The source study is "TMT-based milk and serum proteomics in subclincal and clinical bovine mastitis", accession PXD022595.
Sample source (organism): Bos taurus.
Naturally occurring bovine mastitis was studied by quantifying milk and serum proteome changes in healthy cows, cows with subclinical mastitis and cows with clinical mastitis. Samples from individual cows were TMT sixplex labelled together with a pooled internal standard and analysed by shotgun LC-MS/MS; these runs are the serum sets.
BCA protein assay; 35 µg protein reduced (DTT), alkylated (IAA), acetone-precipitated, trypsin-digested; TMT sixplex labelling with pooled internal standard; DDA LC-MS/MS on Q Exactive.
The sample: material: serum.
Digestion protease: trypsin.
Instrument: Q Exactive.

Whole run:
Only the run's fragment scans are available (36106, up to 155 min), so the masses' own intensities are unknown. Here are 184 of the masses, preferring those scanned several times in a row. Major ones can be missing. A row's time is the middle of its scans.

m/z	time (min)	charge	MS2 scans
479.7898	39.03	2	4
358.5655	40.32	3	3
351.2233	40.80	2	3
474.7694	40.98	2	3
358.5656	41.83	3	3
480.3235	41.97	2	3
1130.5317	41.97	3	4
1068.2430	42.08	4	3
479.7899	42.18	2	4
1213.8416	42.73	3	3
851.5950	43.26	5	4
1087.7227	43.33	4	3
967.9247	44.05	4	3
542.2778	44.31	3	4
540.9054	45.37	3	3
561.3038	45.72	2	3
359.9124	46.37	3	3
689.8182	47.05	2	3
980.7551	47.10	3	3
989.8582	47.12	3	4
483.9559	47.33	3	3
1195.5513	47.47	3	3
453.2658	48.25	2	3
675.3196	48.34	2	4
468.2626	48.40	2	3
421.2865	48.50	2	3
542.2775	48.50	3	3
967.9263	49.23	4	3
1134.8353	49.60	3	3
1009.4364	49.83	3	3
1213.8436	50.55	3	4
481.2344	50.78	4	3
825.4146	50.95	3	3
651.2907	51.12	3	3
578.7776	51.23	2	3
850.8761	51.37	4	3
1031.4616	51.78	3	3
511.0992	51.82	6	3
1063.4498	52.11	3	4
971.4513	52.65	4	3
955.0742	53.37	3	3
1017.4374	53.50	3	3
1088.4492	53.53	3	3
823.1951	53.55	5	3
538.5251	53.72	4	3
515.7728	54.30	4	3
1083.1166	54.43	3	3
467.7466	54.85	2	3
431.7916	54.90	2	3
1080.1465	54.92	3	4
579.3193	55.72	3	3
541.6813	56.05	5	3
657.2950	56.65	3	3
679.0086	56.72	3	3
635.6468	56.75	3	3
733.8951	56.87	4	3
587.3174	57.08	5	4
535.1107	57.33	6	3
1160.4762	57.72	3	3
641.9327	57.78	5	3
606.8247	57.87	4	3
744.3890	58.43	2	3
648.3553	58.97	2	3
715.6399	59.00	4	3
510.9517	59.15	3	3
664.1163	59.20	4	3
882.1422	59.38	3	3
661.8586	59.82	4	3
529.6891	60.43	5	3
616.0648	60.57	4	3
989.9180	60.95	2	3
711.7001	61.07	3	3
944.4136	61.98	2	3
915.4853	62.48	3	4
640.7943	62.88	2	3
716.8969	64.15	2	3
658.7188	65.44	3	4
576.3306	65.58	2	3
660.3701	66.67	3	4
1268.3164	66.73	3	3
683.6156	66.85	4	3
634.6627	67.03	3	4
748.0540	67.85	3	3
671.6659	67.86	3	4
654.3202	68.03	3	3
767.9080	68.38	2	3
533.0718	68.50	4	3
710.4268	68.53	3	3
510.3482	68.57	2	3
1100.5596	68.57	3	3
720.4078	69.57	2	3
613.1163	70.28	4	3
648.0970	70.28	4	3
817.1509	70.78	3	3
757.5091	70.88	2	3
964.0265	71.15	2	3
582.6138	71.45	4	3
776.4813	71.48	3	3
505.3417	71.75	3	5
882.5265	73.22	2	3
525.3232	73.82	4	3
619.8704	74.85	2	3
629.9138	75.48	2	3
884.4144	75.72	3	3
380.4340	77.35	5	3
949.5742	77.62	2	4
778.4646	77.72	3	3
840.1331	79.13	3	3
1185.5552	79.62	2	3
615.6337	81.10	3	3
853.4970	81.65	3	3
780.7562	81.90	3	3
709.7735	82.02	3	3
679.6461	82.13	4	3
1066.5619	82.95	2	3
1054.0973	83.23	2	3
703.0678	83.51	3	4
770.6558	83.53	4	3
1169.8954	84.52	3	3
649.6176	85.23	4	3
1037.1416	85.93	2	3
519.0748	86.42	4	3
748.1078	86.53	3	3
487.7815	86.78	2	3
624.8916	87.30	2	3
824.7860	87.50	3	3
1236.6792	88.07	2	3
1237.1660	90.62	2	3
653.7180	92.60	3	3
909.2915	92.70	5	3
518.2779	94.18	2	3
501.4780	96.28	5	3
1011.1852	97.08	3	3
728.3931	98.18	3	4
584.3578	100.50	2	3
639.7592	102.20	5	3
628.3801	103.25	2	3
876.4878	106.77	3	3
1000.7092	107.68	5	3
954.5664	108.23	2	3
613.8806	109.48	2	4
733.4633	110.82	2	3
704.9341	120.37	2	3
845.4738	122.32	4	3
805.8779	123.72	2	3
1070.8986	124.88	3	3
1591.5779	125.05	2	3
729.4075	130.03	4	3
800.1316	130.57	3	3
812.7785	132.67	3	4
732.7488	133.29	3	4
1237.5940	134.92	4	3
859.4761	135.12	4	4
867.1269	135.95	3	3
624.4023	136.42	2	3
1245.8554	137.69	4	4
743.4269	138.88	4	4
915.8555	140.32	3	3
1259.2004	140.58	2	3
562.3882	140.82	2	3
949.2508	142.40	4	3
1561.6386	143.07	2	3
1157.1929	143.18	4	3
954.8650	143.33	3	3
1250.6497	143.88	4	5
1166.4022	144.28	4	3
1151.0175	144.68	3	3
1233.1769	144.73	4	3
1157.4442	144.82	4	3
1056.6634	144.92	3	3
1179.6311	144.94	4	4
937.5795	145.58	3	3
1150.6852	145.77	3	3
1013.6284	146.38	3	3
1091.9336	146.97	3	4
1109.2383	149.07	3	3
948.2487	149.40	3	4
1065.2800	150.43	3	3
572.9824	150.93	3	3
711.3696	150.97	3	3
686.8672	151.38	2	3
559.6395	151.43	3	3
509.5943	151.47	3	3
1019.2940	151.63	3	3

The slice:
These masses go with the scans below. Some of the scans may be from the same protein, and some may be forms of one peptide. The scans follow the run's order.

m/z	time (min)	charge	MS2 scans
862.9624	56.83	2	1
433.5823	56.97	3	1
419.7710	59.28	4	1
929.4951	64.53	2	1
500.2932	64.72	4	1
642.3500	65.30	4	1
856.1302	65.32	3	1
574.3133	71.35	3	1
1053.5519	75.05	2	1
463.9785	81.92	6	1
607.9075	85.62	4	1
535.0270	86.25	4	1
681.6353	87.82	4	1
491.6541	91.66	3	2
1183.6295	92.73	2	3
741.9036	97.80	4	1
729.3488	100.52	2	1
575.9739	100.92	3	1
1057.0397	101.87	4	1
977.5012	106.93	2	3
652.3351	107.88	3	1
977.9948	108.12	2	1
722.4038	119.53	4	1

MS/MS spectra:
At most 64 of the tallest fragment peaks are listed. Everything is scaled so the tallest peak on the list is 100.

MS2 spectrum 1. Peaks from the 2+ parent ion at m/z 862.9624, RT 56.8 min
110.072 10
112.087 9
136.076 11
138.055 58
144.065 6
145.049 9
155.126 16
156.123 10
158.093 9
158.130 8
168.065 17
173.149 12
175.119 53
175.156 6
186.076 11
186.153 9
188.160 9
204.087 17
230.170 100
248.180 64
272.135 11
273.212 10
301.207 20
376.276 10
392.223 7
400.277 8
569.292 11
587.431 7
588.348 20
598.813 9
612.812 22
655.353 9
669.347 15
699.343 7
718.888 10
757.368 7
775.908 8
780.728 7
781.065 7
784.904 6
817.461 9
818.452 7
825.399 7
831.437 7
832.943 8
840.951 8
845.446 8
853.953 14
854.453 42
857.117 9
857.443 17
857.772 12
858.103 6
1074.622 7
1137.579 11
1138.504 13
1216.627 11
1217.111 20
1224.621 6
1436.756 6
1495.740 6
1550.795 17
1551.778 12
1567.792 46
Fragment ions:
y1 +R 175.119
y5 588.348
y7 +TE 818.452
y9 +C[+57.0215]C[+57.0215] 1138.504
b1 +[+229.1629]-K[+229.1629] 587.431
b5 1137.579
b5(2+) 569.292
b6 +S 1224.621
b6(2+) 612.812
b7(2+) +L 669.347
b8 +V 1436.756
b8(2+) 718.888
b9 +N 1550.795
b9(2+) 775.908
y1-NH3 158.093
y2-NH3 272.135
precursor-H2O(2+) 853.953
precursor-NH3(2+) 854.453
imm R-NH3 112.087
intact tag 230.170
Candidate peptides:
1. [+229.1629]-K[+229.1629]C[+57.0215]C[+57.0215]TESLVNR (0.99)
Source protein: Albumin (ALB, P02769)

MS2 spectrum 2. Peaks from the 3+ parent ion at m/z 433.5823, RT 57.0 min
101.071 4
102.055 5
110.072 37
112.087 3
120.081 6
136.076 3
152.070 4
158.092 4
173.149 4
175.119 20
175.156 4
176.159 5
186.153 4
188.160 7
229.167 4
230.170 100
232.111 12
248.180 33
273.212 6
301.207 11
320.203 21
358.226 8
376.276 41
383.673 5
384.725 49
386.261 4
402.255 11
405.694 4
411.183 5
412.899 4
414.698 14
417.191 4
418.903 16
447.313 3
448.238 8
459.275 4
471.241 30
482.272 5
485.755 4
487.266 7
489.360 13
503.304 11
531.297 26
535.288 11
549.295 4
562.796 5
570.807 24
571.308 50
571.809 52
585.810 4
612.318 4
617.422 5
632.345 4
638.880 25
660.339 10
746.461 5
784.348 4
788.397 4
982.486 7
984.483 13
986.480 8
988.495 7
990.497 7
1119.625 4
Fragment ions:
y1 +K[+229.1629] 376.276
y2 +L 489.360
y3 +Q 617.422
y4(2+) +E[+21.9819] 384.725
b1 +[+229.1629]-A 301.207
b2 +T 402.255
b3 +E 531.297
a1 273.212
a3 503.304
imm Q 101.071
imm E 102.055
intact tag 230.170
Candidate peptides:
1. [+229.1629]-ATEEQLK[+229.1629] plus a sodium ion in place of a proton (+21.982 Da), site not determined (0.90)
Source protein: Albumin (ALB, P02769) (or a close relative)

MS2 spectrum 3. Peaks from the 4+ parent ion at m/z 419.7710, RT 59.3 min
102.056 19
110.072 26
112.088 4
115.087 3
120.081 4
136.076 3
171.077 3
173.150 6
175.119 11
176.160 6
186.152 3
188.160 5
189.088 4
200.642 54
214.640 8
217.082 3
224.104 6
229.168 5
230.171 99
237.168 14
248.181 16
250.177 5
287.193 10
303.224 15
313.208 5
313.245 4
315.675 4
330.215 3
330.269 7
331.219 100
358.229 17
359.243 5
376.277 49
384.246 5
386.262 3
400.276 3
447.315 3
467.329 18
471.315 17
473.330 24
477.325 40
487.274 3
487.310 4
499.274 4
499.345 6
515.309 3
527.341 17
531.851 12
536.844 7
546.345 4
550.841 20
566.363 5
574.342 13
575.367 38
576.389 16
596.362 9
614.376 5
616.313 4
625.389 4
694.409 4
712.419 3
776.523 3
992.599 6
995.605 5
Fragment ions:
y1 +K[+229.1629] 376.277
y2 +T 477.325
y3 +V 576.389
y4(2+) +K[+229.1629] 467.329
y5(2+) +E 531.851
y6(2+) +S 575.367
b1 +[+229.1629]-T 331.219
b3 +PV 527.341
b4 +S 614.376
b6(2+) +EK[+229.1629] 550.841
y6-H2O(2+) 566.363
b4-H2O 596.362
a1 303.224
a2 400.276
a3 499.345
int(SE-CO) 189.088
int(SE) 217.082
int(EK[+229.1629]) 487.310
int(SEK[+229.1629]) 574.342
imm E 102.056
intact tag 230.171
Candidate peptides:
1. [+229.1629]-TPVSEK[+229.1629]VTK[+229.1629] (0.99)
Source protein: Albumin (ALB, P02769)

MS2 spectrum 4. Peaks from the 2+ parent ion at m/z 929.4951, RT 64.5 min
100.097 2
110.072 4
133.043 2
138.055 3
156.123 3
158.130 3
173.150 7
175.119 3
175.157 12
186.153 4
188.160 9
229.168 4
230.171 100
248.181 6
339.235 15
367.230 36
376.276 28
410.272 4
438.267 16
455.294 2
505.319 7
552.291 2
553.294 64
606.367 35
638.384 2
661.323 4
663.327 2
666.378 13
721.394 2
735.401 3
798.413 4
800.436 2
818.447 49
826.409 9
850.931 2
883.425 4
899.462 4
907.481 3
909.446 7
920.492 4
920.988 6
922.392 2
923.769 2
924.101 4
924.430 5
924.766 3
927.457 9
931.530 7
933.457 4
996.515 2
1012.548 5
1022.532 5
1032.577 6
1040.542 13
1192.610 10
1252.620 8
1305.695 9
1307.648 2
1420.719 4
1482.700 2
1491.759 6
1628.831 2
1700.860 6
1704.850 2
Fragment ions:
y1 +K[+229.1629] 376.276
y2 +E 505.319
y3 +T 606.367
y4 +D 721.394
y5 +P 818.447
y6 +L 931.530
y7 +T 1032.577
y8 +C[+57.0215] 1192.610
y9 +I 1305.695
y10 +D 1420.719
y11 +A 1491.759
b1 +[+229.1629]-H 367.230
b2 +A 438.267
b3 +D 553.294
b4 +I 666.378
b5 +C[+57.0215] 826.409
b6 +T 927.457
b7 +L 1040.542
b9 +PD 1252.620
b11 +TE 1482.700
y5-H2O 800.436
b6-H2O 909.446
b7-H2O 1022.532
a1 339.235
a2 410.272
a4 638.384
a5 798.413
a6 899.462
a7 1012.548
precursor-H2O(2+) 920.492
precursor-NH3(2+) 920.988
imm H 110.072
imm C(cam) 133.043
intact tag 230.171
Candidate peptides:
1. [+229.1629]-HADIC[+57.0215]TLPDTEK[+229.1629] (0.99)
Source protein: Albumin (ALB, P02769)

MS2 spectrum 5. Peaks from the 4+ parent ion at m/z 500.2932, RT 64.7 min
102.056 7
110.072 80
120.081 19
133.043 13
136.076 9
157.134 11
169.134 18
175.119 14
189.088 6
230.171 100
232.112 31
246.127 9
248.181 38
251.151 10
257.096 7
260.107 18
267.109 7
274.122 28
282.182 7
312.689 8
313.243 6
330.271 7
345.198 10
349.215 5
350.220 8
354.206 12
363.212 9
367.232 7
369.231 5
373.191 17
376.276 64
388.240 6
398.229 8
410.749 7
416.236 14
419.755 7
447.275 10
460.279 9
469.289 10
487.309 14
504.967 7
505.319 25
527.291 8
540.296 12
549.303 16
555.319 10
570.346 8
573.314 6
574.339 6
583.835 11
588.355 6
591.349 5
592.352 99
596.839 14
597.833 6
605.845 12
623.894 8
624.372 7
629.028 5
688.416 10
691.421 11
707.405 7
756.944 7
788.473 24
Fragment ions:
y1 +K[+229.1629] 376.276
y2 +E 505.319
y3 +S 592.352
y4 +V 691.421
y5 +P 788.473
y7(2+) +K[+229.1629]T 623.894
y8(2+) +E 688.416
y9(2+) +H 756.944
y9(3+) 504.967
y12(3+) +C[+57.0215]VL 629.028
b2 +LC[+57.0215] 274.122
b3 +V 373.191
b7(2+) 555.319
b8(2+) +T 605.845
y2-H2O 487.309
y3-H2O 574.339
b8-H2O(2+) 596.839
a2 246.127
a3 345.198
int(C[+57.0215]V-CO) 232.112
int(LH) 251.151
int(C[+57.0215]V) 260.107
int(HE) 267.109
int(VLH) 350.220
int(EK[+229.1629]T-H2O) 570.346
int(EK[+229.1629]T) 588.355
int(HEK[+229.1629]) 624.372
imm E 102.056
imm H 110.072
imm C(cam) 133.043
intact tag 230.171
Candidate peptides:
1. LC[+57.0215]VLHEK[+229.1629]TPVSEK[+229.1629] (0.99)
Source protein: Albumin (ALB, P02769)

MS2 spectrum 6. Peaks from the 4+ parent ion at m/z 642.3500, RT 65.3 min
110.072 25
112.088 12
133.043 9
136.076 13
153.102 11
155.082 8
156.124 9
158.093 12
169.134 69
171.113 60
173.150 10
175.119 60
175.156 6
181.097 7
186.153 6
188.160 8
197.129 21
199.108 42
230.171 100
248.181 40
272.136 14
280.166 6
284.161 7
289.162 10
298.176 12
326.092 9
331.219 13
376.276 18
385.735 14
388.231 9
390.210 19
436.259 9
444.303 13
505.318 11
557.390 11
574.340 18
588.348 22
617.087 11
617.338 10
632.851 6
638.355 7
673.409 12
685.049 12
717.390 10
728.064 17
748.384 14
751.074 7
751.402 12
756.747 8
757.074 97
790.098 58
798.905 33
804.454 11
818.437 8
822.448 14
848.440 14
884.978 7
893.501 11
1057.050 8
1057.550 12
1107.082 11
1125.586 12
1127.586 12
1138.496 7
Relative to scan 1, this peptide measures about 841.46 Da heavier. Recurring here: scan 1's y1, y5, y7 and y9.
Fragment ions:
y1 +R 175.119
y2 +N 289.162
y3 +V 388.231
y5 +SL 588.348
y6 +E 717.390
y7 +T 818.437
y9 +C[+57.0215]C[+57.0215] 1138.496
y10(2+) +K[+229.1629] 748.384
y11(2+) +T 798.905
y12(2+) +V 848.440
y13(3+) +K[+229.1629] 685.049
y14(3+) +E 728.064
y15(3+) +S 757.074
y16(3+) +V 790.098
y17(3+) +P 822.448
y17(4+) 617.087
b2 +TP 199.108
b3 +V 298.176
b6(2+) +SEK[+229.1629] 436.259
b12(3+) 617.338
y1-NH3 158.093
y2-NH3 272.136
b2-H2O 181.097
b3-H2O 280.166
a2 171.113
int(PV-CO) 169.134
int(PV) 197.129
int(PVS) 284.161
int(SEK[+229.1629]) 574.340
int(VSEK[+229.1629]) 673.409
imm R-NH3 112.088
imm C(cam) 133.043
intact tag 230.171
Candidate peptides:
1. TPVSEK[+229.1629]VTK[+229.1629]C[+57.0215]C[+57.0215]TESLVNR (0.99)
Source protein: Albumin (ALB, P02769)

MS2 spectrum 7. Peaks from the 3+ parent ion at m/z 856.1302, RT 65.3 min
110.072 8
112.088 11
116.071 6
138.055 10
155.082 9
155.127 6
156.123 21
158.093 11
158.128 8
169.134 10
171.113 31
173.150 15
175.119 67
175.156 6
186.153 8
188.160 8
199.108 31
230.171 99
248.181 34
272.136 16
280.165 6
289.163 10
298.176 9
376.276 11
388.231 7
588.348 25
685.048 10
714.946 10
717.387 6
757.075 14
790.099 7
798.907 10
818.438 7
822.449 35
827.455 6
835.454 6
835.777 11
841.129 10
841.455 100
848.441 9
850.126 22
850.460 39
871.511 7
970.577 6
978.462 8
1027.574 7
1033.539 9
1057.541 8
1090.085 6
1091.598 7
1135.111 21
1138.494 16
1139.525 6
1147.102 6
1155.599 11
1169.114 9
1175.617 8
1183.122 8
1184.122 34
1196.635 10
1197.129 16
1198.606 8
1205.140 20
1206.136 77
The same neutral mass as scan 6, in a different charge state and at about the same time. Shared peaks include that scan's y6, y7, y9, y11(2+), y12(2+), y15(3+), y16(3+) and y17(3+).
Fragment ions:
y1 +R 175.119
y2 +N 289.163
y3 +V 388.231
y5 +SL 588.348
y6 +E 717.387
y7 +T 818.438
y8 +C[+57.0215] 978.462
y9 +C[+57.0215] 1138.494
y11(2+) +TK[+229.1629] 798.907
y12(2+) +V 848.441
y14(2+) +EK[+229.1629] 1091.598
y15(2+) +S 1135.111
y15(3+) 757.075
y16(3+) +V 790.099
y17(3+) +P 822.449
b2 +TP 199.108
b3 +V 298.176
b6 +SEK[+229.1629] 871.511
b7 +V 970.577
b9(2+) +TK[+229.1629] 714.946
b14(2+) 1033.539
b15(2+) +L 1090.085
b17(2+) +VN 1196.635
y1-NH3 158.093
y2-NH3 272.136
b3-H2O 280.165
a2 171.113
precursor-H2O(3+) 850.126
precursor-NH3(3+) 850.460
imm R-NH3 112.088
intact tag 230.171
b17(2+) M+1 1197.129
Candidate peptides:
1. TPVSEK[+229.1629]VTK[+229.1629]C[+57.0215]C[+57.0215]TESLVNR (0.99)
Source protein: Albumin (ALB, P02769)

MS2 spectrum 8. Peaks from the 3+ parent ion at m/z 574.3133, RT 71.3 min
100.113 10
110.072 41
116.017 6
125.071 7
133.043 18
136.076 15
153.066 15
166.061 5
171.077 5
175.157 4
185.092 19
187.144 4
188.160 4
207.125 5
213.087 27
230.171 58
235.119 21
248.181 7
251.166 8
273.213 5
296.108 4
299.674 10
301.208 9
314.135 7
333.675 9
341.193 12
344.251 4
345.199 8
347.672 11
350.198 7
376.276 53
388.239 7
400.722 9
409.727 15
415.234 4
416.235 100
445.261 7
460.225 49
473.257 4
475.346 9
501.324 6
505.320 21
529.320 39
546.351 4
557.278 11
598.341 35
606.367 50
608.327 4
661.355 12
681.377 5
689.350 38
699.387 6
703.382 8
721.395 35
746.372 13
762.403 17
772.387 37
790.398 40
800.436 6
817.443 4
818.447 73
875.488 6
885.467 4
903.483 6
Against scan 4, this peptide measures about 137.06 Da lighter. The peaks in common include scan 4's y1, y2, y3, y4 and y5. Moved by the same mass: that scan's b2 to 301.208 (b1 here), b3 to 416.235 (b2 here), b4 to 529.320 (b3 here), b5 to 689.350 (b4 here), b6 to 790.398 (b5 here).
Fragment ions:
y1 +K[+229.1629] 376.276
y2 +E 505.320
y3 +T 606.367
y4 +D 721.395
y5 +P 818.447
y5(2+) 409.727
b1 +[+229.1629]-A 301.208
b2 +D 416.235
b3 +I 529.320
b4 +C[+57.0215] 689.350
b5 +T 790.398
b6 +L 903.483
y4-H2O 703.382
y5-H2O 800.436
y5-H2O(2+) 400.722
b5-H2O 772.387
b6-H2O 885.467
a1 273.213
a2 388.239
a3 501.324
a4 661.355
a5 762.403
a6 875.488
int(PD-CO) 185.092
int(PD) 213.087
int(PDT) 314.135
imm C(cam) 133.043
intact tag 230.171
Candidate peptides:
1. [+229.1629]-ADIC[+57.0215]TLPDTEK[+229.1629] (0.99)
Source protein: Albumin (ALB, P02769)

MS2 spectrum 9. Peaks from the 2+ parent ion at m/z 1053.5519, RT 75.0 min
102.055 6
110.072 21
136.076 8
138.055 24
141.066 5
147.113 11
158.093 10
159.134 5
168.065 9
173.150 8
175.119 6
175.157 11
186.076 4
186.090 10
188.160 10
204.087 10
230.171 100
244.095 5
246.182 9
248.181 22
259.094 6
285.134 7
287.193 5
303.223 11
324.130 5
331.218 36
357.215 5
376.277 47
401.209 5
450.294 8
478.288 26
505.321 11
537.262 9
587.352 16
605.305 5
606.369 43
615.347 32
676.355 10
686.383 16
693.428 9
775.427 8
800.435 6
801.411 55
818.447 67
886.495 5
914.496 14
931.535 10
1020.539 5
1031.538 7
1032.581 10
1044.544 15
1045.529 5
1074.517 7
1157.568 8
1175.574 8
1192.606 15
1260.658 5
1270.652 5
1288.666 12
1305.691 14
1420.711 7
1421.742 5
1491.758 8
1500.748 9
Relative to scan 4, this peptide measures about 248.11 Da heavier. Shared peaks include that scan's y3, y5, y6, y7, y8, y9, y10 and y11. Moved by the same mass: scan 4's b1 to 615.347 (b3 here), b2 to 686.383 (b4 here), b3 to 801.411 (b5 here), b4 to 914.496 (b6 here), b5 to 1074.517 (b7 here).
Fragment ions:
y1 +K[+229.1629] 376.277
y2 +E 505.321
y3 +T 606.369
y5 +PD 818.447
y6 +L 931.535
y7 +T 1032.581
y8 +C[+57.0215] 1192.606
y9 +I 1305.691
y10 +D 1420.711
y11 +A 1491.758
b1 +[+229.1629]-T 331.218
b2 +F 478.288
b3 +H 615.347
b4 +A 686.383
b5 +D 801.411
b6 +I 914.496
b7 +C[+57.0215] 1074.517
b8 +T 1175.574
b9 +L 1288.666
b11 +PD 1500.748
y5-H2O 800.435
b8-H2O 1157.568
b9-H2O 1270.652
a1 303.223
a2 450.294
a3 587.352
a6 886.495
a9 1260.658
precursor-H2O(2+) 1044.544
int(FH) 285.134
int(HAD) 324.130
imm E 102.055
imm H 110.072
intact tag 230.171
Candidate peptides:
1. [+229.1629]-TFHADIC[+57.0215]TLPDTEK[+229.1629] (0.99)
Source protein: Albumin (ALB, P02769)

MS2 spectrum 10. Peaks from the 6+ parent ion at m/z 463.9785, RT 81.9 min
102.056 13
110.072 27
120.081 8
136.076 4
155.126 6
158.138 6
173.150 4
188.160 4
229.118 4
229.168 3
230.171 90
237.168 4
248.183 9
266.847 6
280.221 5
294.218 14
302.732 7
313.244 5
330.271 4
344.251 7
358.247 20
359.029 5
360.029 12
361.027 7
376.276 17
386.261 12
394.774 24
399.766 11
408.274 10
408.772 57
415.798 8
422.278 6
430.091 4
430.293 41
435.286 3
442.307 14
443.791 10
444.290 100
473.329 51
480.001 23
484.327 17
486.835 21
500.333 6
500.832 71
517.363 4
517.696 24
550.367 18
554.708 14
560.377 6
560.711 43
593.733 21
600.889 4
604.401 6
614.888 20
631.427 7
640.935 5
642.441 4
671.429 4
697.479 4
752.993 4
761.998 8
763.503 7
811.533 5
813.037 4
Fragment ions:
y1 +K[+229.1629] 376.276
y2 +P 473.329
y2(2+) 237.168
y3(2+) +K[+229.1629] 415.798
y4(2+) +H 484.327
y5(3+) +K[+229.1629] 442.307
y6(3+) +L 480.001
y7(3+) +L 517.696
y8(3+) +E 560.711
y9(3+) +V 593.733
y10(3+) +L 631.427
b1(2+) +[+229.1629]-K[+229.1629] 294.218
b2(2+) +Q 358.247
b3(2+) +T 408.772
b4(2+) +A 444.290
b5(2+) +L 500.832
b6(2+) +V 550.367
b7(2+) +E 614.888
b8(2+) +L 671.429
b2-H2O 697.479
b3-H2O(2+) 399.766
b4-H2O(2+) 435.286
int(VE) 229.118
imm E 102.056
imm H 110.072
intact tag 230.171
Candidate peptides:
1. [+229.1629]-K[+229.1629]QTALVELLK[+229.1629]HK[+229.1629]PK[+229.1629] (0.99)
Source protein: Albumin (ALB, P02769)

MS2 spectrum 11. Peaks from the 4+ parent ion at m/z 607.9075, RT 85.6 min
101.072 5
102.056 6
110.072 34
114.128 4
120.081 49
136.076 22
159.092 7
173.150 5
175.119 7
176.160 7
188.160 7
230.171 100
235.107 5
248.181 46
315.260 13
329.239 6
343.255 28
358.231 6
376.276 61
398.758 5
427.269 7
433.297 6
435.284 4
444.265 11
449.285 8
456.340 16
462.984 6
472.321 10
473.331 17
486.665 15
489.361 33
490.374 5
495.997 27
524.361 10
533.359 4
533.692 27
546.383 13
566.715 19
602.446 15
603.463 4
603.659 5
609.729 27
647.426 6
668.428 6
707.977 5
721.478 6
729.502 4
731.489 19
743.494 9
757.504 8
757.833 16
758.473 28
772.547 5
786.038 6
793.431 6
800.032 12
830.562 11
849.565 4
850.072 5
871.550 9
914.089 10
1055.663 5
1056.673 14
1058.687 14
Fragment ions:
y1 +K[+229.1629] 376.276
y2 +L 489.361
y3 +L 602.446
y4 +E 731.489
y5 +V 830.562
y6(2+) +L 472.321
b1 +[+229.1629]-Q 358.231
b6(2+) 707.977
b7(2+) +A 743.494
b7(3+) 495.997
b8(2+) +L 800.032
b8(3+) 533.692
b9(2+) +V 849.565
b9(3+) 566.715
b10(2+) +E 914.089
b10(3+) 609.729
b11(3+) +L 647.426
imm Q 101.072
imm E 102.056
intact tag 230.171
b9(2+) M+1 850.072
Candidate peptides:
1. [+229.1629]-QIK[+229.1629]K[+229.1629]QTALVELLK[+229.1629] (0.99)
Source protein: Albumin (ALB, P02769)

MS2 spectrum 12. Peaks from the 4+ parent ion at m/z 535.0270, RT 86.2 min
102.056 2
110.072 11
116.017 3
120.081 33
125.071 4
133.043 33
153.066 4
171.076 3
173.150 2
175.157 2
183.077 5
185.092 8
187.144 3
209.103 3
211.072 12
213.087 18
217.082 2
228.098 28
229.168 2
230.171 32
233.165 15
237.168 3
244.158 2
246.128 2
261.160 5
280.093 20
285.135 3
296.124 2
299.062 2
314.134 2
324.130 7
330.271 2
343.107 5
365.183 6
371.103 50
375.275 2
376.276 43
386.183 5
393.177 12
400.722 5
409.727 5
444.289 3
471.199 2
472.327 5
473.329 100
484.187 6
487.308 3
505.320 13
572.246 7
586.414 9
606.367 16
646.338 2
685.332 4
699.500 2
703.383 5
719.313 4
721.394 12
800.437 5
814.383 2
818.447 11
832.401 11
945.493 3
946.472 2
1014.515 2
Relative to scan 9, the neutral mass is about 30.99 Da heavier. Recurring here: scan 9's y1, y2, y3 and y5. Shifted by that mass: that scan's b3 to 646.338 (b5 here), b5 to 832.401 (b7 here), b6 to 945.493 (b8 here).
Fragment ions:
y1 +K[+229.1629] 376.276
y2 +E 505.320
y3 +T 606.367
y4 +D 721.394
y5 +P 818.447
y5(2+) 409.727
b2 +LF 261.160
b5 +TFH 646.338
b7 +AD 832.401
b8 +I 945.493
y2-H2O 487.308
y2-H2O(2+) 244.158
y4-H2O 703.383
y5-H2O 800.437
y5-H2O(2+) 400.722
b7-H2O 814.383
a2 233.165
int(PDT-H2O) 296.124
int(PDT) 314.134
int(HAD) 324.130
int(TFH) 386.183
int(FHAD) 471.199
imm E 102.056
imm H 110.072
imm F 120.081
imm C(cam) 133.043
intact tag 230.171
Candidate peptides:
1. LFTFHADIC[+57.0215]TLPDTEK[+229.1629] (0.99)
Source protein: Albumin (ALB, P02769)

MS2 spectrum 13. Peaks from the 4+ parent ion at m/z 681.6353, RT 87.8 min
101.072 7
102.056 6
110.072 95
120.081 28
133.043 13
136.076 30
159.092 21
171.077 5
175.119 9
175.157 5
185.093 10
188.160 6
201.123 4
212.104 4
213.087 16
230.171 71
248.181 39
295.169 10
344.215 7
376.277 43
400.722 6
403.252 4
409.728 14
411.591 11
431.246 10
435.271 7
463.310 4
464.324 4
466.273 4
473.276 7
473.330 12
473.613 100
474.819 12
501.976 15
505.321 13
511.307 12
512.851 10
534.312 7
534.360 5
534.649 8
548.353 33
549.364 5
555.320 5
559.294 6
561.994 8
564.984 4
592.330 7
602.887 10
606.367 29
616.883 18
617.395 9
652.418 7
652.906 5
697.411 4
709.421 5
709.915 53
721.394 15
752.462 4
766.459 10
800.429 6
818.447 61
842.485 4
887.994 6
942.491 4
Against scan 12, the neutral mass is about 586.43 Da heavier. The peaks in common include scan 12's y1, y2, y3, y4, y5 and y5(2+).
Fragment ions:
y1 +K[+229.1629] 376.277
y2 +E 505.321
y3 +T 606.367
y4 +D 721.394
y5 +P 818.447
y5(2+) 409.728
y6(2+) +L 466.273
b4(2+) 474.819
b5(2+) +F 548.353
b6(2+) +H 616.883
b6(3+) 411.591
b7(3+) +A 435.271
b8(2+) +D 709.915
b8(3+) 473.613
b9(2+) +I 766.459
b9(3+) 511.307
y5-H2O(2+) 400.722
b11-H2O(2+) 887.994
int(PD-CO) 185.093
int(PD) 213.087
imm E 102.056
imm H 110.072
imm F 120.081
imm C(cam) 133.043
intact tag 230.171
Candidate peptides:
1. [+229.1629]-K[+229.1629]LFTFHADIC[+57.0215]TLPDTEK[+229.1629] (0.99)
Source protein: Albumin (ALB, P02769)

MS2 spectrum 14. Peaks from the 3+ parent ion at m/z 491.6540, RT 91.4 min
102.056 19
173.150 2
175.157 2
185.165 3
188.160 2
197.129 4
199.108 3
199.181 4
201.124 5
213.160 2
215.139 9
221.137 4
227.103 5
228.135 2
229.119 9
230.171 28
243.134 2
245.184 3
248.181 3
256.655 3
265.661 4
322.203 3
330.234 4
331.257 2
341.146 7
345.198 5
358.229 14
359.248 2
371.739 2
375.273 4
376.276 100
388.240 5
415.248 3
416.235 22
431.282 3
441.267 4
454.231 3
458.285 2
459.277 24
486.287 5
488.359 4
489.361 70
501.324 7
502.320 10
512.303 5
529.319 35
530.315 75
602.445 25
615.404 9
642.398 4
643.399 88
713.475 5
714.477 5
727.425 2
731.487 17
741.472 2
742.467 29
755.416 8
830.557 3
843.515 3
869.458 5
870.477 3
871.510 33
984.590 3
Compared with scan 11, this peptide measures about 955.66 Da lighter. Recurring here: that scan's b1, y1, y2, y3, y4 and y5.
Fragment ions:
y1 +K[+229.1629] 376.276
y2 +L 489.361
y2(2+) 245.184
y3 +L 602.445
y4 +E 731.487
y5 +V 830.557
b1 +[+229.1629]-Q 358.229
b2 +T 459.277
b3 +A 530.315
b4 +L 643.399
b5 +V 742.467
b6 +E 871.510
b7 +L 984.590
y1-NH3 359.248
y4-H2O 713.475
b2-H2O 441.267
b3-H2O 512.303
a1 330.234
a2 431.282
a3 502.320
a4 615.404
a5 714.477
a6 843.515
int(LV-CO) 185.165
int(VE-CO) 201.124
int(LV) 213.160
int(EL-CO) 215.139
int(VE) 229.119
int(EL) 243.134
imm E 102.056
intact tag 230.171
Candidate peptides:
1. [+229.1629]-QTALVELLK[+229.1629] (0.99)
Source protein: Albumin (ALB, P02769)

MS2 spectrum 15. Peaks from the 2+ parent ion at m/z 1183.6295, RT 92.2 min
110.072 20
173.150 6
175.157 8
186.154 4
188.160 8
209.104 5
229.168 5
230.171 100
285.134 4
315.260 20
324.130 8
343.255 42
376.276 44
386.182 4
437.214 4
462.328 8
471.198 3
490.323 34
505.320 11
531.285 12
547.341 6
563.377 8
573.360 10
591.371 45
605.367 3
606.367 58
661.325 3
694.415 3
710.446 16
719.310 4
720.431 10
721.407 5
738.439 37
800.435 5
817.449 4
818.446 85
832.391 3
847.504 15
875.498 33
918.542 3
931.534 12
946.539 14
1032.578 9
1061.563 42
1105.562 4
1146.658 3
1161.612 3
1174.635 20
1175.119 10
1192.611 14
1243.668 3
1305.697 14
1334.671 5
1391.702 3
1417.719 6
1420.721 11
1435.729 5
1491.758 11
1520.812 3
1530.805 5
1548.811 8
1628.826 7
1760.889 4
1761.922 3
Compared with scan 12, the neutral mass is about 229.17 Da heavier. Shared peaks include scan 12's y1, y2, y3 and y5. Moved by the same mass: scan 12's b2 to 490.323, b5 to 875.498, b7 to 1061.563.
Fragment ions:
y1 +K[+229.1629] 376.276
y2 +E 505.320
y3 +T 606.367
y5 +PD 818.446
y6 +L 931.534
y7 +T 1032.578
y8 +C[+57.0215] 1192.611
y9 +I 1305.697
y10 +D 1420.721
y11 +A 1491.758
y12 +H 1628.826
b1 +[+229.1629]-L 343.255
b2 +F 490.323
b3 +T 591.371
b4 +F 738.439
b5 +H 875.498
b6 +A 946.539
b7 +D 1061.563
b9 +IC[+57.0215] 1334.671
b10 +T 1435.729
b11 +L 1548.811
b13 +PD 1760.889
y5-H2O 800.435
b3-H2O 573.360
b4-H2O 720.431
b10-H2O 1417.719
b11-H2O 1530.805
a1 315.260
a2 462.328
a3 563.377
a4 710.446
a5 847.504
a6 918.542
a11 1520.812
precursor-NH3(2+) 1175.119
int(HA) 209.104
int(FH) 285.134
int(HAD) 324.130
int(TFH) 386.182
int(HADI) 437.214
int(FHAD) 471.198
imm H 110.072
intact tag 230.171
Candidate peptides:
1. [+229.1629]-LFTFHADIC[+57.0215]TLPDTEK[+229.1629] (0.99)
Source protein: Albumin (ALB, P02769)

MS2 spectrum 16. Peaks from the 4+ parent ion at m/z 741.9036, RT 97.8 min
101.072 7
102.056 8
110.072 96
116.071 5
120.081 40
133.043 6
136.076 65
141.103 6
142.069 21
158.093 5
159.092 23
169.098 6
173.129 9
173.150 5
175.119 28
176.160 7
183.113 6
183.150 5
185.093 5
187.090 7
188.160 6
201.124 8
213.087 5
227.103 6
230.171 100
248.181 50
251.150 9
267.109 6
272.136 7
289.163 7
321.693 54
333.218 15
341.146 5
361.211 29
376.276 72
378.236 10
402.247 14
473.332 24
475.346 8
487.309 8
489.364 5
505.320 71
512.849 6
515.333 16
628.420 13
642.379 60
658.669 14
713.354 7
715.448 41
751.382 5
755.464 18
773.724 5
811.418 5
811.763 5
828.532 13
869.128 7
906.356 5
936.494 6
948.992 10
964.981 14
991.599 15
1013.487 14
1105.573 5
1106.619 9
Fragment ions:
y1 +K[+229.1629] 376.276
y2 +E 505.320
y3 +H 642.379
y3(2+) 321.693
y4 +L 755.464
y4(2+) 378.236
b1 +[+229.1629]-M 361.211
b17(2+) 1105.573
y2-H2O 487.309
a1 333.218
int(LS-CO) 173.129
int(LS-H2O) 183.113
int(LS) 201.124
int(LH) 251.150
int(HE) 267.109
imm E 102.056
imm H 110.072
imm Y 136.076
intact tag 230.171
Candidate peptides:
1. [+229.1629]-MP[+15.9949]CTEDYLSLILNRLCVLHEK[+229.1629] (0.45)
2. [+229.1629]-M[+15.9949]PCTEDYLSLILNRLCVLHEK[+229.1629] (0.30)
3. something unlisted (0.25)
Positional isomers that this scan does not fully resolve.
Source protein: Albumin (ALB, P02769), if the peptide is right

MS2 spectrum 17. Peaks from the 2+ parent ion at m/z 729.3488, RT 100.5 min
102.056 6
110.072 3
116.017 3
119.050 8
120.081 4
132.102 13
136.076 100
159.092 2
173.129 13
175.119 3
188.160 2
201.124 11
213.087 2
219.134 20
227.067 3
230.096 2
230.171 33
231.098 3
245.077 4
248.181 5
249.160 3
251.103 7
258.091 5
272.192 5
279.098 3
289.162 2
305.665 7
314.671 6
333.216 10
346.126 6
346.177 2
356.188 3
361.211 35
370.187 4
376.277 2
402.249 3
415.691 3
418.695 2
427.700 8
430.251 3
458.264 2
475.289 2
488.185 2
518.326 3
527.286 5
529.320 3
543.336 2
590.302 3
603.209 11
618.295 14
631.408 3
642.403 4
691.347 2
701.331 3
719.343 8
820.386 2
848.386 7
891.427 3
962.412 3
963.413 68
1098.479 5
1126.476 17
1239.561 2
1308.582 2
Fragment ions:
y1 +L 132.102
y2 +S 219.134
b1 +[+229.1629]-M 361.211
b2 +P 458.264
b3 +C[+57.0215] 618.295
b4 +T 719.343
b5 +E 848.386
b6 +D 963.413
b7 +Y 1126.476
b8 +L 1239.561
y2-H2O 201.124
b4-H2O 701.331
b9-H2O 1308.582
a1 333.216
a3 590.302
a4 691.347
a5 820.386
a7 1098.479
int(TE-H2O) 213.087
int(ED-H2O) 227.067
int(PC[+57.0215]-CO) 230.096
int(TE) 231.098
int(ED) 245.077
int(DY-CO) 251.103
int(PC[+57.0215]) 258.091
int(DY) 279.098
int(TED) 346.126
int(PC[+57.0215]TE) 488.185
int(PC[+57.0215]TED) 603.209
imm E 102.056
imm Y 136.076
intact tag 230.171
Candidate peptides:
1. [+229.1629]-MPC[+57.0215]TEDYLSL (0.99)
Source protein: Albumin (ALB, P02769)

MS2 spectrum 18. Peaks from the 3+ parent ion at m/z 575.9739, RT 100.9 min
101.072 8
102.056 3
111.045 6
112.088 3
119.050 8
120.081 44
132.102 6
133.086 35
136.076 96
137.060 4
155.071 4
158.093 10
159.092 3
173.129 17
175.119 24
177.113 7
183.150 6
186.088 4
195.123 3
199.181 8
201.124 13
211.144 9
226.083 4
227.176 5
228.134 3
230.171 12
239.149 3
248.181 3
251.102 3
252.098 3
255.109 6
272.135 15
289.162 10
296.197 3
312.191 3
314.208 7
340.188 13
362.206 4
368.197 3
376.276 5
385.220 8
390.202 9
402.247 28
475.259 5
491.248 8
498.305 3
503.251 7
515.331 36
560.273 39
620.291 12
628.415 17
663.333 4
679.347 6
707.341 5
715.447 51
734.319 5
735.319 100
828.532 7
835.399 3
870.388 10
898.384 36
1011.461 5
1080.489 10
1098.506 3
Fragment ions:
y1 +R 175.119
y2 +N 289.162
y3 +L 402.247
y4 +I 515.331
y5 +L 628.415
y6 +S 715.447
y7 +L 828.532
b1 +[+229.1629]-C[+57.0215] 390.202
b2 +T 491.248
b3 +E 620.291
b4 +D 735.319
b5 +Y 898.384
b6 +L 1011.461
b7 +S 1098.506
y1-NH3 158.093
y2-NH3 272.135
y3-NH3 385.220
y4-NH3 498.305
b7-H2O 1080.489
a1 362.206
a5 870.388
int(LS-CO) 173.129
int(LI-CO) 199.181
int(LS) 201.124
int(LI) 227.176
int(LN) 228.134
int(LSL-H2O) 296.197
int(LSL) 314.208
imm E 102.056
imm R-NH3 112.088
imm Y 136.076
intact tag 230.171
Candidate peptides:
1. [+229.1629]-C[+57.0215]TEDYLSLILNR (0.99)
Source protein: Albumin (ALB, P02769)

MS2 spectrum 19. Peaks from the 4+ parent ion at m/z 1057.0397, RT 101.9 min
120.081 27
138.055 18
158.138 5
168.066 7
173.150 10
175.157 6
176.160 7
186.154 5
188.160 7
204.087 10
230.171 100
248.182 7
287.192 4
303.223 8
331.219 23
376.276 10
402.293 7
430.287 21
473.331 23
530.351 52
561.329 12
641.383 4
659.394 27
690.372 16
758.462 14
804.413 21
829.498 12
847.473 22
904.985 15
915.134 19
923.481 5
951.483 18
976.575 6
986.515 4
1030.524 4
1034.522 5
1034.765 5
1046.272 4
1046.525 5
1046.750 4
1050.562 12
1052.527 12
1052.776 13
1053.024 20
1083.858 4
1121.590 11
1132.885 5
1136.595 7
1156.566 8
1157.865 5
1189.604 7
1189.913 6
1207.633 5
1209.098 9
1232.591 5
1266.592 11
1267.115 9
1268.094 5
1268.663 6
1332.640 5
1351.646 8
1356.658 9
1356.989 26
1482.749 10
Fragment ions:
y1 +K[+229.1629] 376.276
y2 +P 473.331
y3 +G 530.351
y4 +E 659.394
y5 +V 758.462
y6 +A 829.498
y7 +F 976.575
y8 +C[+57.0215] 1136.595
y9 +A 1207.633
y11(2+) +K[+229.1629]E 847.473
y12(2+) +D 904.985
y18(3+) 915.134
b1 +[+229.1629]-T 331.219
b2 +V 430.287
b3 +M 561.329
b4 +E 690.372
b5 +N 804.413
b6 +F 951.483
b7 +V 1050.562
b8 +A 1121.590
b9 +F 1268.663
b11 +VD 1482.749
b17(2+) 1209.098
b18(2+) +D 1266.592
b21(3+) +K[+229.1629]EA 1030.524
b22(3+) +C[+57.0215] 1083.858
b23(3+) +F 1132.885
b24(3+) +A 1156.566
b25(3+) +V 1189.604
b26(3+) +E 1232.591
y4-H2O 641.383
a1 303.223
a2 402.293
precursor-H2O(4+) 1052.527
precursor-NH3(4+) 1052.776
imm F 120.081
intact tag 230.171
precursor-NH3(4+) M+1 1053.024
Candidate peptides:
1. [+229.1629]-TVMENFVAFVDK[+229.1629]C[+57.0215]C[+57.0215]AADDK[+229.1629]EAC[+57.0215]FAVEGPK[+229.1629] (0.99)
Source protein: Albumin (ALB, P02769)

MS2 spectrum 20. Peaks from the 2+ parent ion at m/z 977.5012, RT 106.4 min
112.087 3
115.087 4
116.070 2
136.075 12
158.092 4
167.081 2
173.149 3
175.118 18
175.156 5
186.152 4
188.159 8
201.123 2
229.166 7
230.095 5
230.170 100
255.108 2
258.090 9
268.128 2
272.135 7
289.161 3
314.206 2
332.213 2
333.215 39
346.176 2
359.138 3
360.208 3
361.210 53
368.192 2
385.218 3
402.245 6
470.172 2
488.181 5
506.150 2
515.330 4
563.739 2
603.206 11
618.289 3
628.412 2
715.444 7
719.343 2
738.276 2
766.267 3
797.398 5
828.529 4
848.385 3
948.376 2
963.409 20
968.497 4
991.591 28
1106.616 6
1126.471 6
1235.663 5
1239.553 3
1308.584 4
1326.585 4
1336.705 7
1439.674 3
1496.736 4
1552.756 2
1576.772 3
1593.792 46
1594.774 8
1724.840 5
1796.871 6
Compared with scan 18, the neutral mass is about 228.09 Da heavier. Recurring here: scan 18's y1, y2, y3, y4, y5, y6 and y7. Moved by the same mass: that scan's b1 to 618.289 (b3 here), b2 to 719.343 (b4 here), b3 to 848.385 (b5 here), b4 to 963.409 (b6 here), b5 to 1126.471 (b7 here).
Fragment ions:
y1 +R 175.118
y2 +N 289.161
y3 +L 402.245
y4 +I 515.330
y5 +L 628.412
y6 +S 715.444
y7 +L 828.529
y8 +Y 991.591
y9 +D 1106.616
y10 +E 1235.663
y11 +T 1336.705
y12 +C[+57.0215] 1496.736
y13 +P 1593.792
y13(2+) 797.398
b1 +[+229.1629]-M 361.210
b3 +PC[+57.0215] 618.289
b4 +T 719.343
b5 +E 848.385
b6 +D 963.409
b7 +Y 1126.471
b8 +L 1239.553
b9 +S 1326.585
b10 +L 1439.674
b11 +I 1552.756
y1-NH3 158.092
y2-NH3 272.135
y3-NH3 385.218
y13-NH3 1576.772
b9-H2O 1308.584
a1 333.215
precursor-H2O(2+) 968.497
int(LS) 201.123
int(PC[+57.0215]-CO) 230.095
int(PC[+57.0215]) 258.090
int(LSL) 314.206
int(PC[+57.0215]T) 359.138
int(PC[+57.0215]TE) 488.181
int(C[+57.0215]TED) 506.150
int(PC[+57.0215]TED) 603.206
int(PC[+57.0215]TEDY) 766.267
imm R-NH3 112.087
imm Y 136.075
intact tag 230.170
Candidate peptides:
1. [+229.1629]-MPC[+57.0215]TEDYLSLILNR (0.99)
Source protein: Albumin (ALB, P02769)

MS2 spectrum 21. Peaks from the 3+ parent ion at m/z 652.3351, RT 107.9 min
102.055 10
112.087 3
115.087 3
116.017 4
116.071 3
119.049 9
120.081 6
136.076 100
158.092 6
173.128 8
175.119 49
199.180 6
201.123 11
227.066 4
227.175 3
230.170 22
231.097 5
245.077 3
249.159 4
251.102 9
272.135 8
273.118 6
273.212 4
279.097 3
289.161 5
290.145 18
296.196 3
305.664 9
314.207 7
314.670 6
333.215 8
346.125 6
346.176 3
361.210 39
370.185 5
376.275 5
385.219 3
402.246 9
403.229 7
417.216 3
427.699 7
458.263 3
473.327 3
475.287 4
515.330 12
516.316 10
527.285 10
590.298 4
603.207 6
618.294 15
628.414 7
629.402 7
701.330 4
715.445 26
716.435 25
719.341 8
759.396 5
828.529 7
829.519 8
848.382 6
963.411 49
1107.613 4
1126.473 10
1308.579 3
Fragment ions:
y1 +R 175.119
y2 +N 289.161
y3 +L 402.246
y4 +I 515.330
y5 +L 628.414
y6 +S 715.445
y7 +L 828.529
b1 +[+229.1629]-M 361.210
b2 +P 458.263
b3 +C[+57.0215] 618.294
b4 +T 719.341
b5 +E 848.382
b6 +D 963.411
b7 +Y 1126.473
y1-NH3 158.092
y2-NH3 272.135
y3-NH3 385.219
b4-H2O 701.330
b9-H2O 1308.579
a1 333.215
a3 590.298
int(LS-CO) 173.128
int(LI-CO) 199.180
int(LS) 201.123
int(ED-H2O) 227.066
int(LI) 227.175
int(TE) 231.097
int(ED) 245.077
int(DY-CO) 251.102
int(DY) 279.097
int(LSL-H2O) 296.196
int(LSL) 314.207
int(TED) 346.125
int(PC[+57.0215]TED) 603.207
imm E 102.055
imm R-NH3 112.087
imm Y 136.076
intact tag 230.170
Candidate peptides:
1. [+229.1629]-MPC[+57.0215]TEDYLSLILNR via the M+1 peak (0.75)
2. [+229.1629]-MPC[+57.0215]TEDYLSLILN[+0.9840]R (0.15)
3. something unlisted (0.10)
A deamidated peptide is hard to tell from a heavier isotope of the unmodified one.
Source protein: Albumin (ALB, P02769)

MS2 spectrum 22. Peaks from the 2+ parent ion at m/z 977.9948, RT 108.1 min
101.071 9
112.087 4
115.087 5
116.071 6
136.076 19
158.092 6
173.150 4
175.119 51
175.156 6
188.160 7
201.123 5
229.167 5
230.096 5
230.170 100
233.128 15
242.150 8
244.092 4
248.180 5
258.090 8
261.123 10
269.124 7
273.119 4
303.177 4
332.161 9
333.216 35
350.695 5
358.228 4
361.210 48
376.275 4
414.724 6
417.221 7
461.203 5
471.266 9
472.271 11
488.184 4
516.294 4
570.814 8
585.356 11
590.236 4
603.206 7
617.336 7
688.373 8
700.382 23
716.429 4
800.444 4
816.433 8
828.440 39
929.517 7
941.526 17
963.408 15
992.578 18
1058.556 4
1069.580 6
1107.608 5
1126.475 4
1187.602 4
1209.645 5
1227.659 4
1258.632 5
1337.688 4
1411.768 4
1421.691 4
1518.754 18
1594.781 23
Against scan 20, the neutral mass is about 0.99 Da heavier. The peaks in common include scan 20's b1, b6, b7 and y1. Shifted by that mass: scan 20's y6 to 716.429, y8 to 992.578, y9 to 1107.608, y11 to 1337.688, y13 to 1594.781.
Fragment ions:
y1 +R 175.119
y6 716.429
y8 +YL 992.578
y9 +D 1107.608
y11 +TE 1337.688
y13 +PC[+57.0215] 1594.781
b1 +[+229.1629]-M 361.210
b6 963.408
b7 +Y 1126.475
y1-NH3 158.092
y2-NH3 273.119
a1 333.216
int(PC[+57.0215]TE) 488.184
int(PC[+57.0215]TED) 603.206
imm R-NH3 112.087
imm Y 136.076
intact tag 230.170
Candidate peptides:
1. [+229.1629]-MPC[+57.0215]TEDYLSLILN[+0.9840]R (0.99)
Source protein: Albumin (ALB, P02769)

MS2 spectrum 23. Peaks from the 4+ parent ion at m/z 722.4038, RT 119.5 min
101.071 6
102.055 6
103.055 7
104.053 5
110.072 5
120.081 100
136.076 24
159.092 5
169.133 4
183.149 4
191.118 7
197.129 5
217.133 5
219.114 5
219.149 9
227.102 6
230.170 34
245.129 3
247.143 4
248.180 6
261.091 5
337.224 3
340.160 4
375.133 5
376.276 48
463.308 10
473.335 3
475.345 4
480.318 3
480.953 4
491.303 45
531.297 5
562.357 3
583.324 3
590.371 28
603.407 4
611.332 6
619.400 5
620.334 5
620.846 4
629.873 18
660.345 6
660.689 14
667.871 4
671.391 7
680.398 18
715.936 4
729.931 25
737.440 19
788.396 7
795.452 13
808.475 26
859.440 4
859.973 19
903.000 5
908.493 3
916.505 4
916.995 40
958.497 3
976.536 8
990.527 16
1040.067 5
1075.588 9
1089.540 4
Fragment ions:
y1 +K[+229.1629] 376.276
y2 +D 491.303
y3 +V 590.371
y4 +F 737.440
y5 +A 808.475
b3 +[+229.1629]-ATE 531.297
b4 +E 660.345
b5 +Q 788.396
b7(2+) +LK[+229.1629] 629.873
b8(2+) +T 680.398
b9(2+) +V 729.931
b10(2+) +M 795.452
b11(2+) +E 859.973
b12(2+) +N 916.995
b13(2+) +F 990.527
b14(2+) +V 1040.067
b15(2+) +A 1075.588
b8-H2O(2+) 671.391
int(AF-CO) 191.118
int(AF) 219.114
int(FV-CO) 219.149
int(FV) 247.143
int(ME) 261.091
int(MEN) 375.133
imm Q 101.071
imm E 102.055
imm M 104.053
imm F 120.081
intact tag 230.170
Candidate peptides:
1. [+229.1629]-ATEEQLK[+229.1629]TVMENFVAFVDK[+229.1629] (0.99)
Source protein: Albumin (ALB, P02769)

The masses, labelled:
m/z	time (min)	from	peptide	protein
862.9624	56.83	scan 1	[+229.1629]-K[+229.1629]C[+57.0215]C[+57.0215]TESLVNR	ALB
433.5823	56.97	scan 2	[+229.1629]-ATEEQLK[+229.1629] and a sodium ion in place of a proton (+21.982 Da), position not fixed by the fragments	ALB (or a close relative)
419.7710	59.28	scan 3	[+229.1629]-TPVSEK[+229.1629]VTK[+229.1629]	ALB
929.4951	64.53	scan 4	[+229.1629]-HADIC[+57.0215]TLPDTEK[+229.1629]	ALB
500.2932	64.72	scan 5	LC[+57.0215]VLHEK[+229.1629]TPVSEK[+229.1629]	ALB
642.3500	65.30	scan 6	TPVSEK[+229.1629]VTK[+229.1629]C[+57.0215]C[+57.0215]TESLVNR	ALB
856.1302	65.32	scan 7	TPVSEK[+229.1629]VTK[+229.1629]C[+57.0215]C[+57.0215]TESLVNR	ALB
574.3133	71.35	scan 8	[+229.1629]-ADIC[+57.0215]TLPDTEK[+229.1629]	ALB
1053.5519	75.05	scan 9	[+229.1629]-TFHADIC[+57.0215]TLPDTEK[+229.1629]	ALB
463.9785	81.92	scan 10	[+229.1629]-K[+229.1629]QTALVELLK[+229.1629]HK[+229.1629]PK[+229.1629]	ALB
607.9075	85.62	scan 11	[+229.1629]-QIK[+229.1629]K[+229.1629]QTALVELLK[+229.1629]	ALB
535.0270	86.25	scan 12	LFTFHADIC[+57.0215]TLPDTEK[+229.1629]	ALB
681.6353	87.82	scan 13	[+229.1629]-K[+229.1629]LFTFHADIC[+57.0215]TLPDTEK[+229.1629]	ALB
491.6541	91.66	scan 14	[+229.1629]-QTALVELLK[+229.1629]	ALB
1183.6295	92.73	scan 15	[+229.1629]-LFTFHADIC[+57.0215]TLPDTEK[+229.1629]	ALB
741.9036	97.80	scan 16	[+229.1629]-MP[+15.9949]CTEDYLSLILNRLCVLHEK[+229.1629] (only a guess)	ALB, if the peptide is right
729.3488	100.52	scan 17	[+229.1629]-MPC[+57.0215]TEDYLSL	ALB
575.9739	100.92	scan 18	[+229.1629]-C[+57.0215]TEDYLSLILNR	ALB
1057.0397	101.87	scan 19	[+229.1629]-TVMENFVAFVDK[+229.1629]C[+57.0215]C[+57.0215]AADDK[+229.1629]EAC[+57.0215]FAVEGPK[+229.1629]	ALB
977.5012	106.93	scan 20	[+229.1629]-MPC[+57.0215]TEDYLSLILNR	ALB
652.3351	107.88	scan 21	[+229.1629]-MPC[+57.0215]TEDYLSLILNR via the M+1 peak (uncertain)	ALB
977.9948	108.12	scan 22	[+229.1629]-MPC[+57.0215]TEDYLSLILN[+0.9840]R	ALB
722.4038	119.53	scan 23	[+229.1629]-ATEEQLK[+229.1629]TVMENFVAFVDK[+229.1629]	ALB

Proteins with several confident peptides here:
- Scans 1, 2, 3, 4, 5, 6, 7, 8, 9, 10, 11, 12, 13, 14, 15, 17, 18, 19, 20, 21, 22 and 23: 18 peptides of Albumin (ALB, P02769). These scans cover residues 469-507 and 528-597 of its 607 residues. 1 of the peptides could also come from a close relative. Scan 16 may belong here too.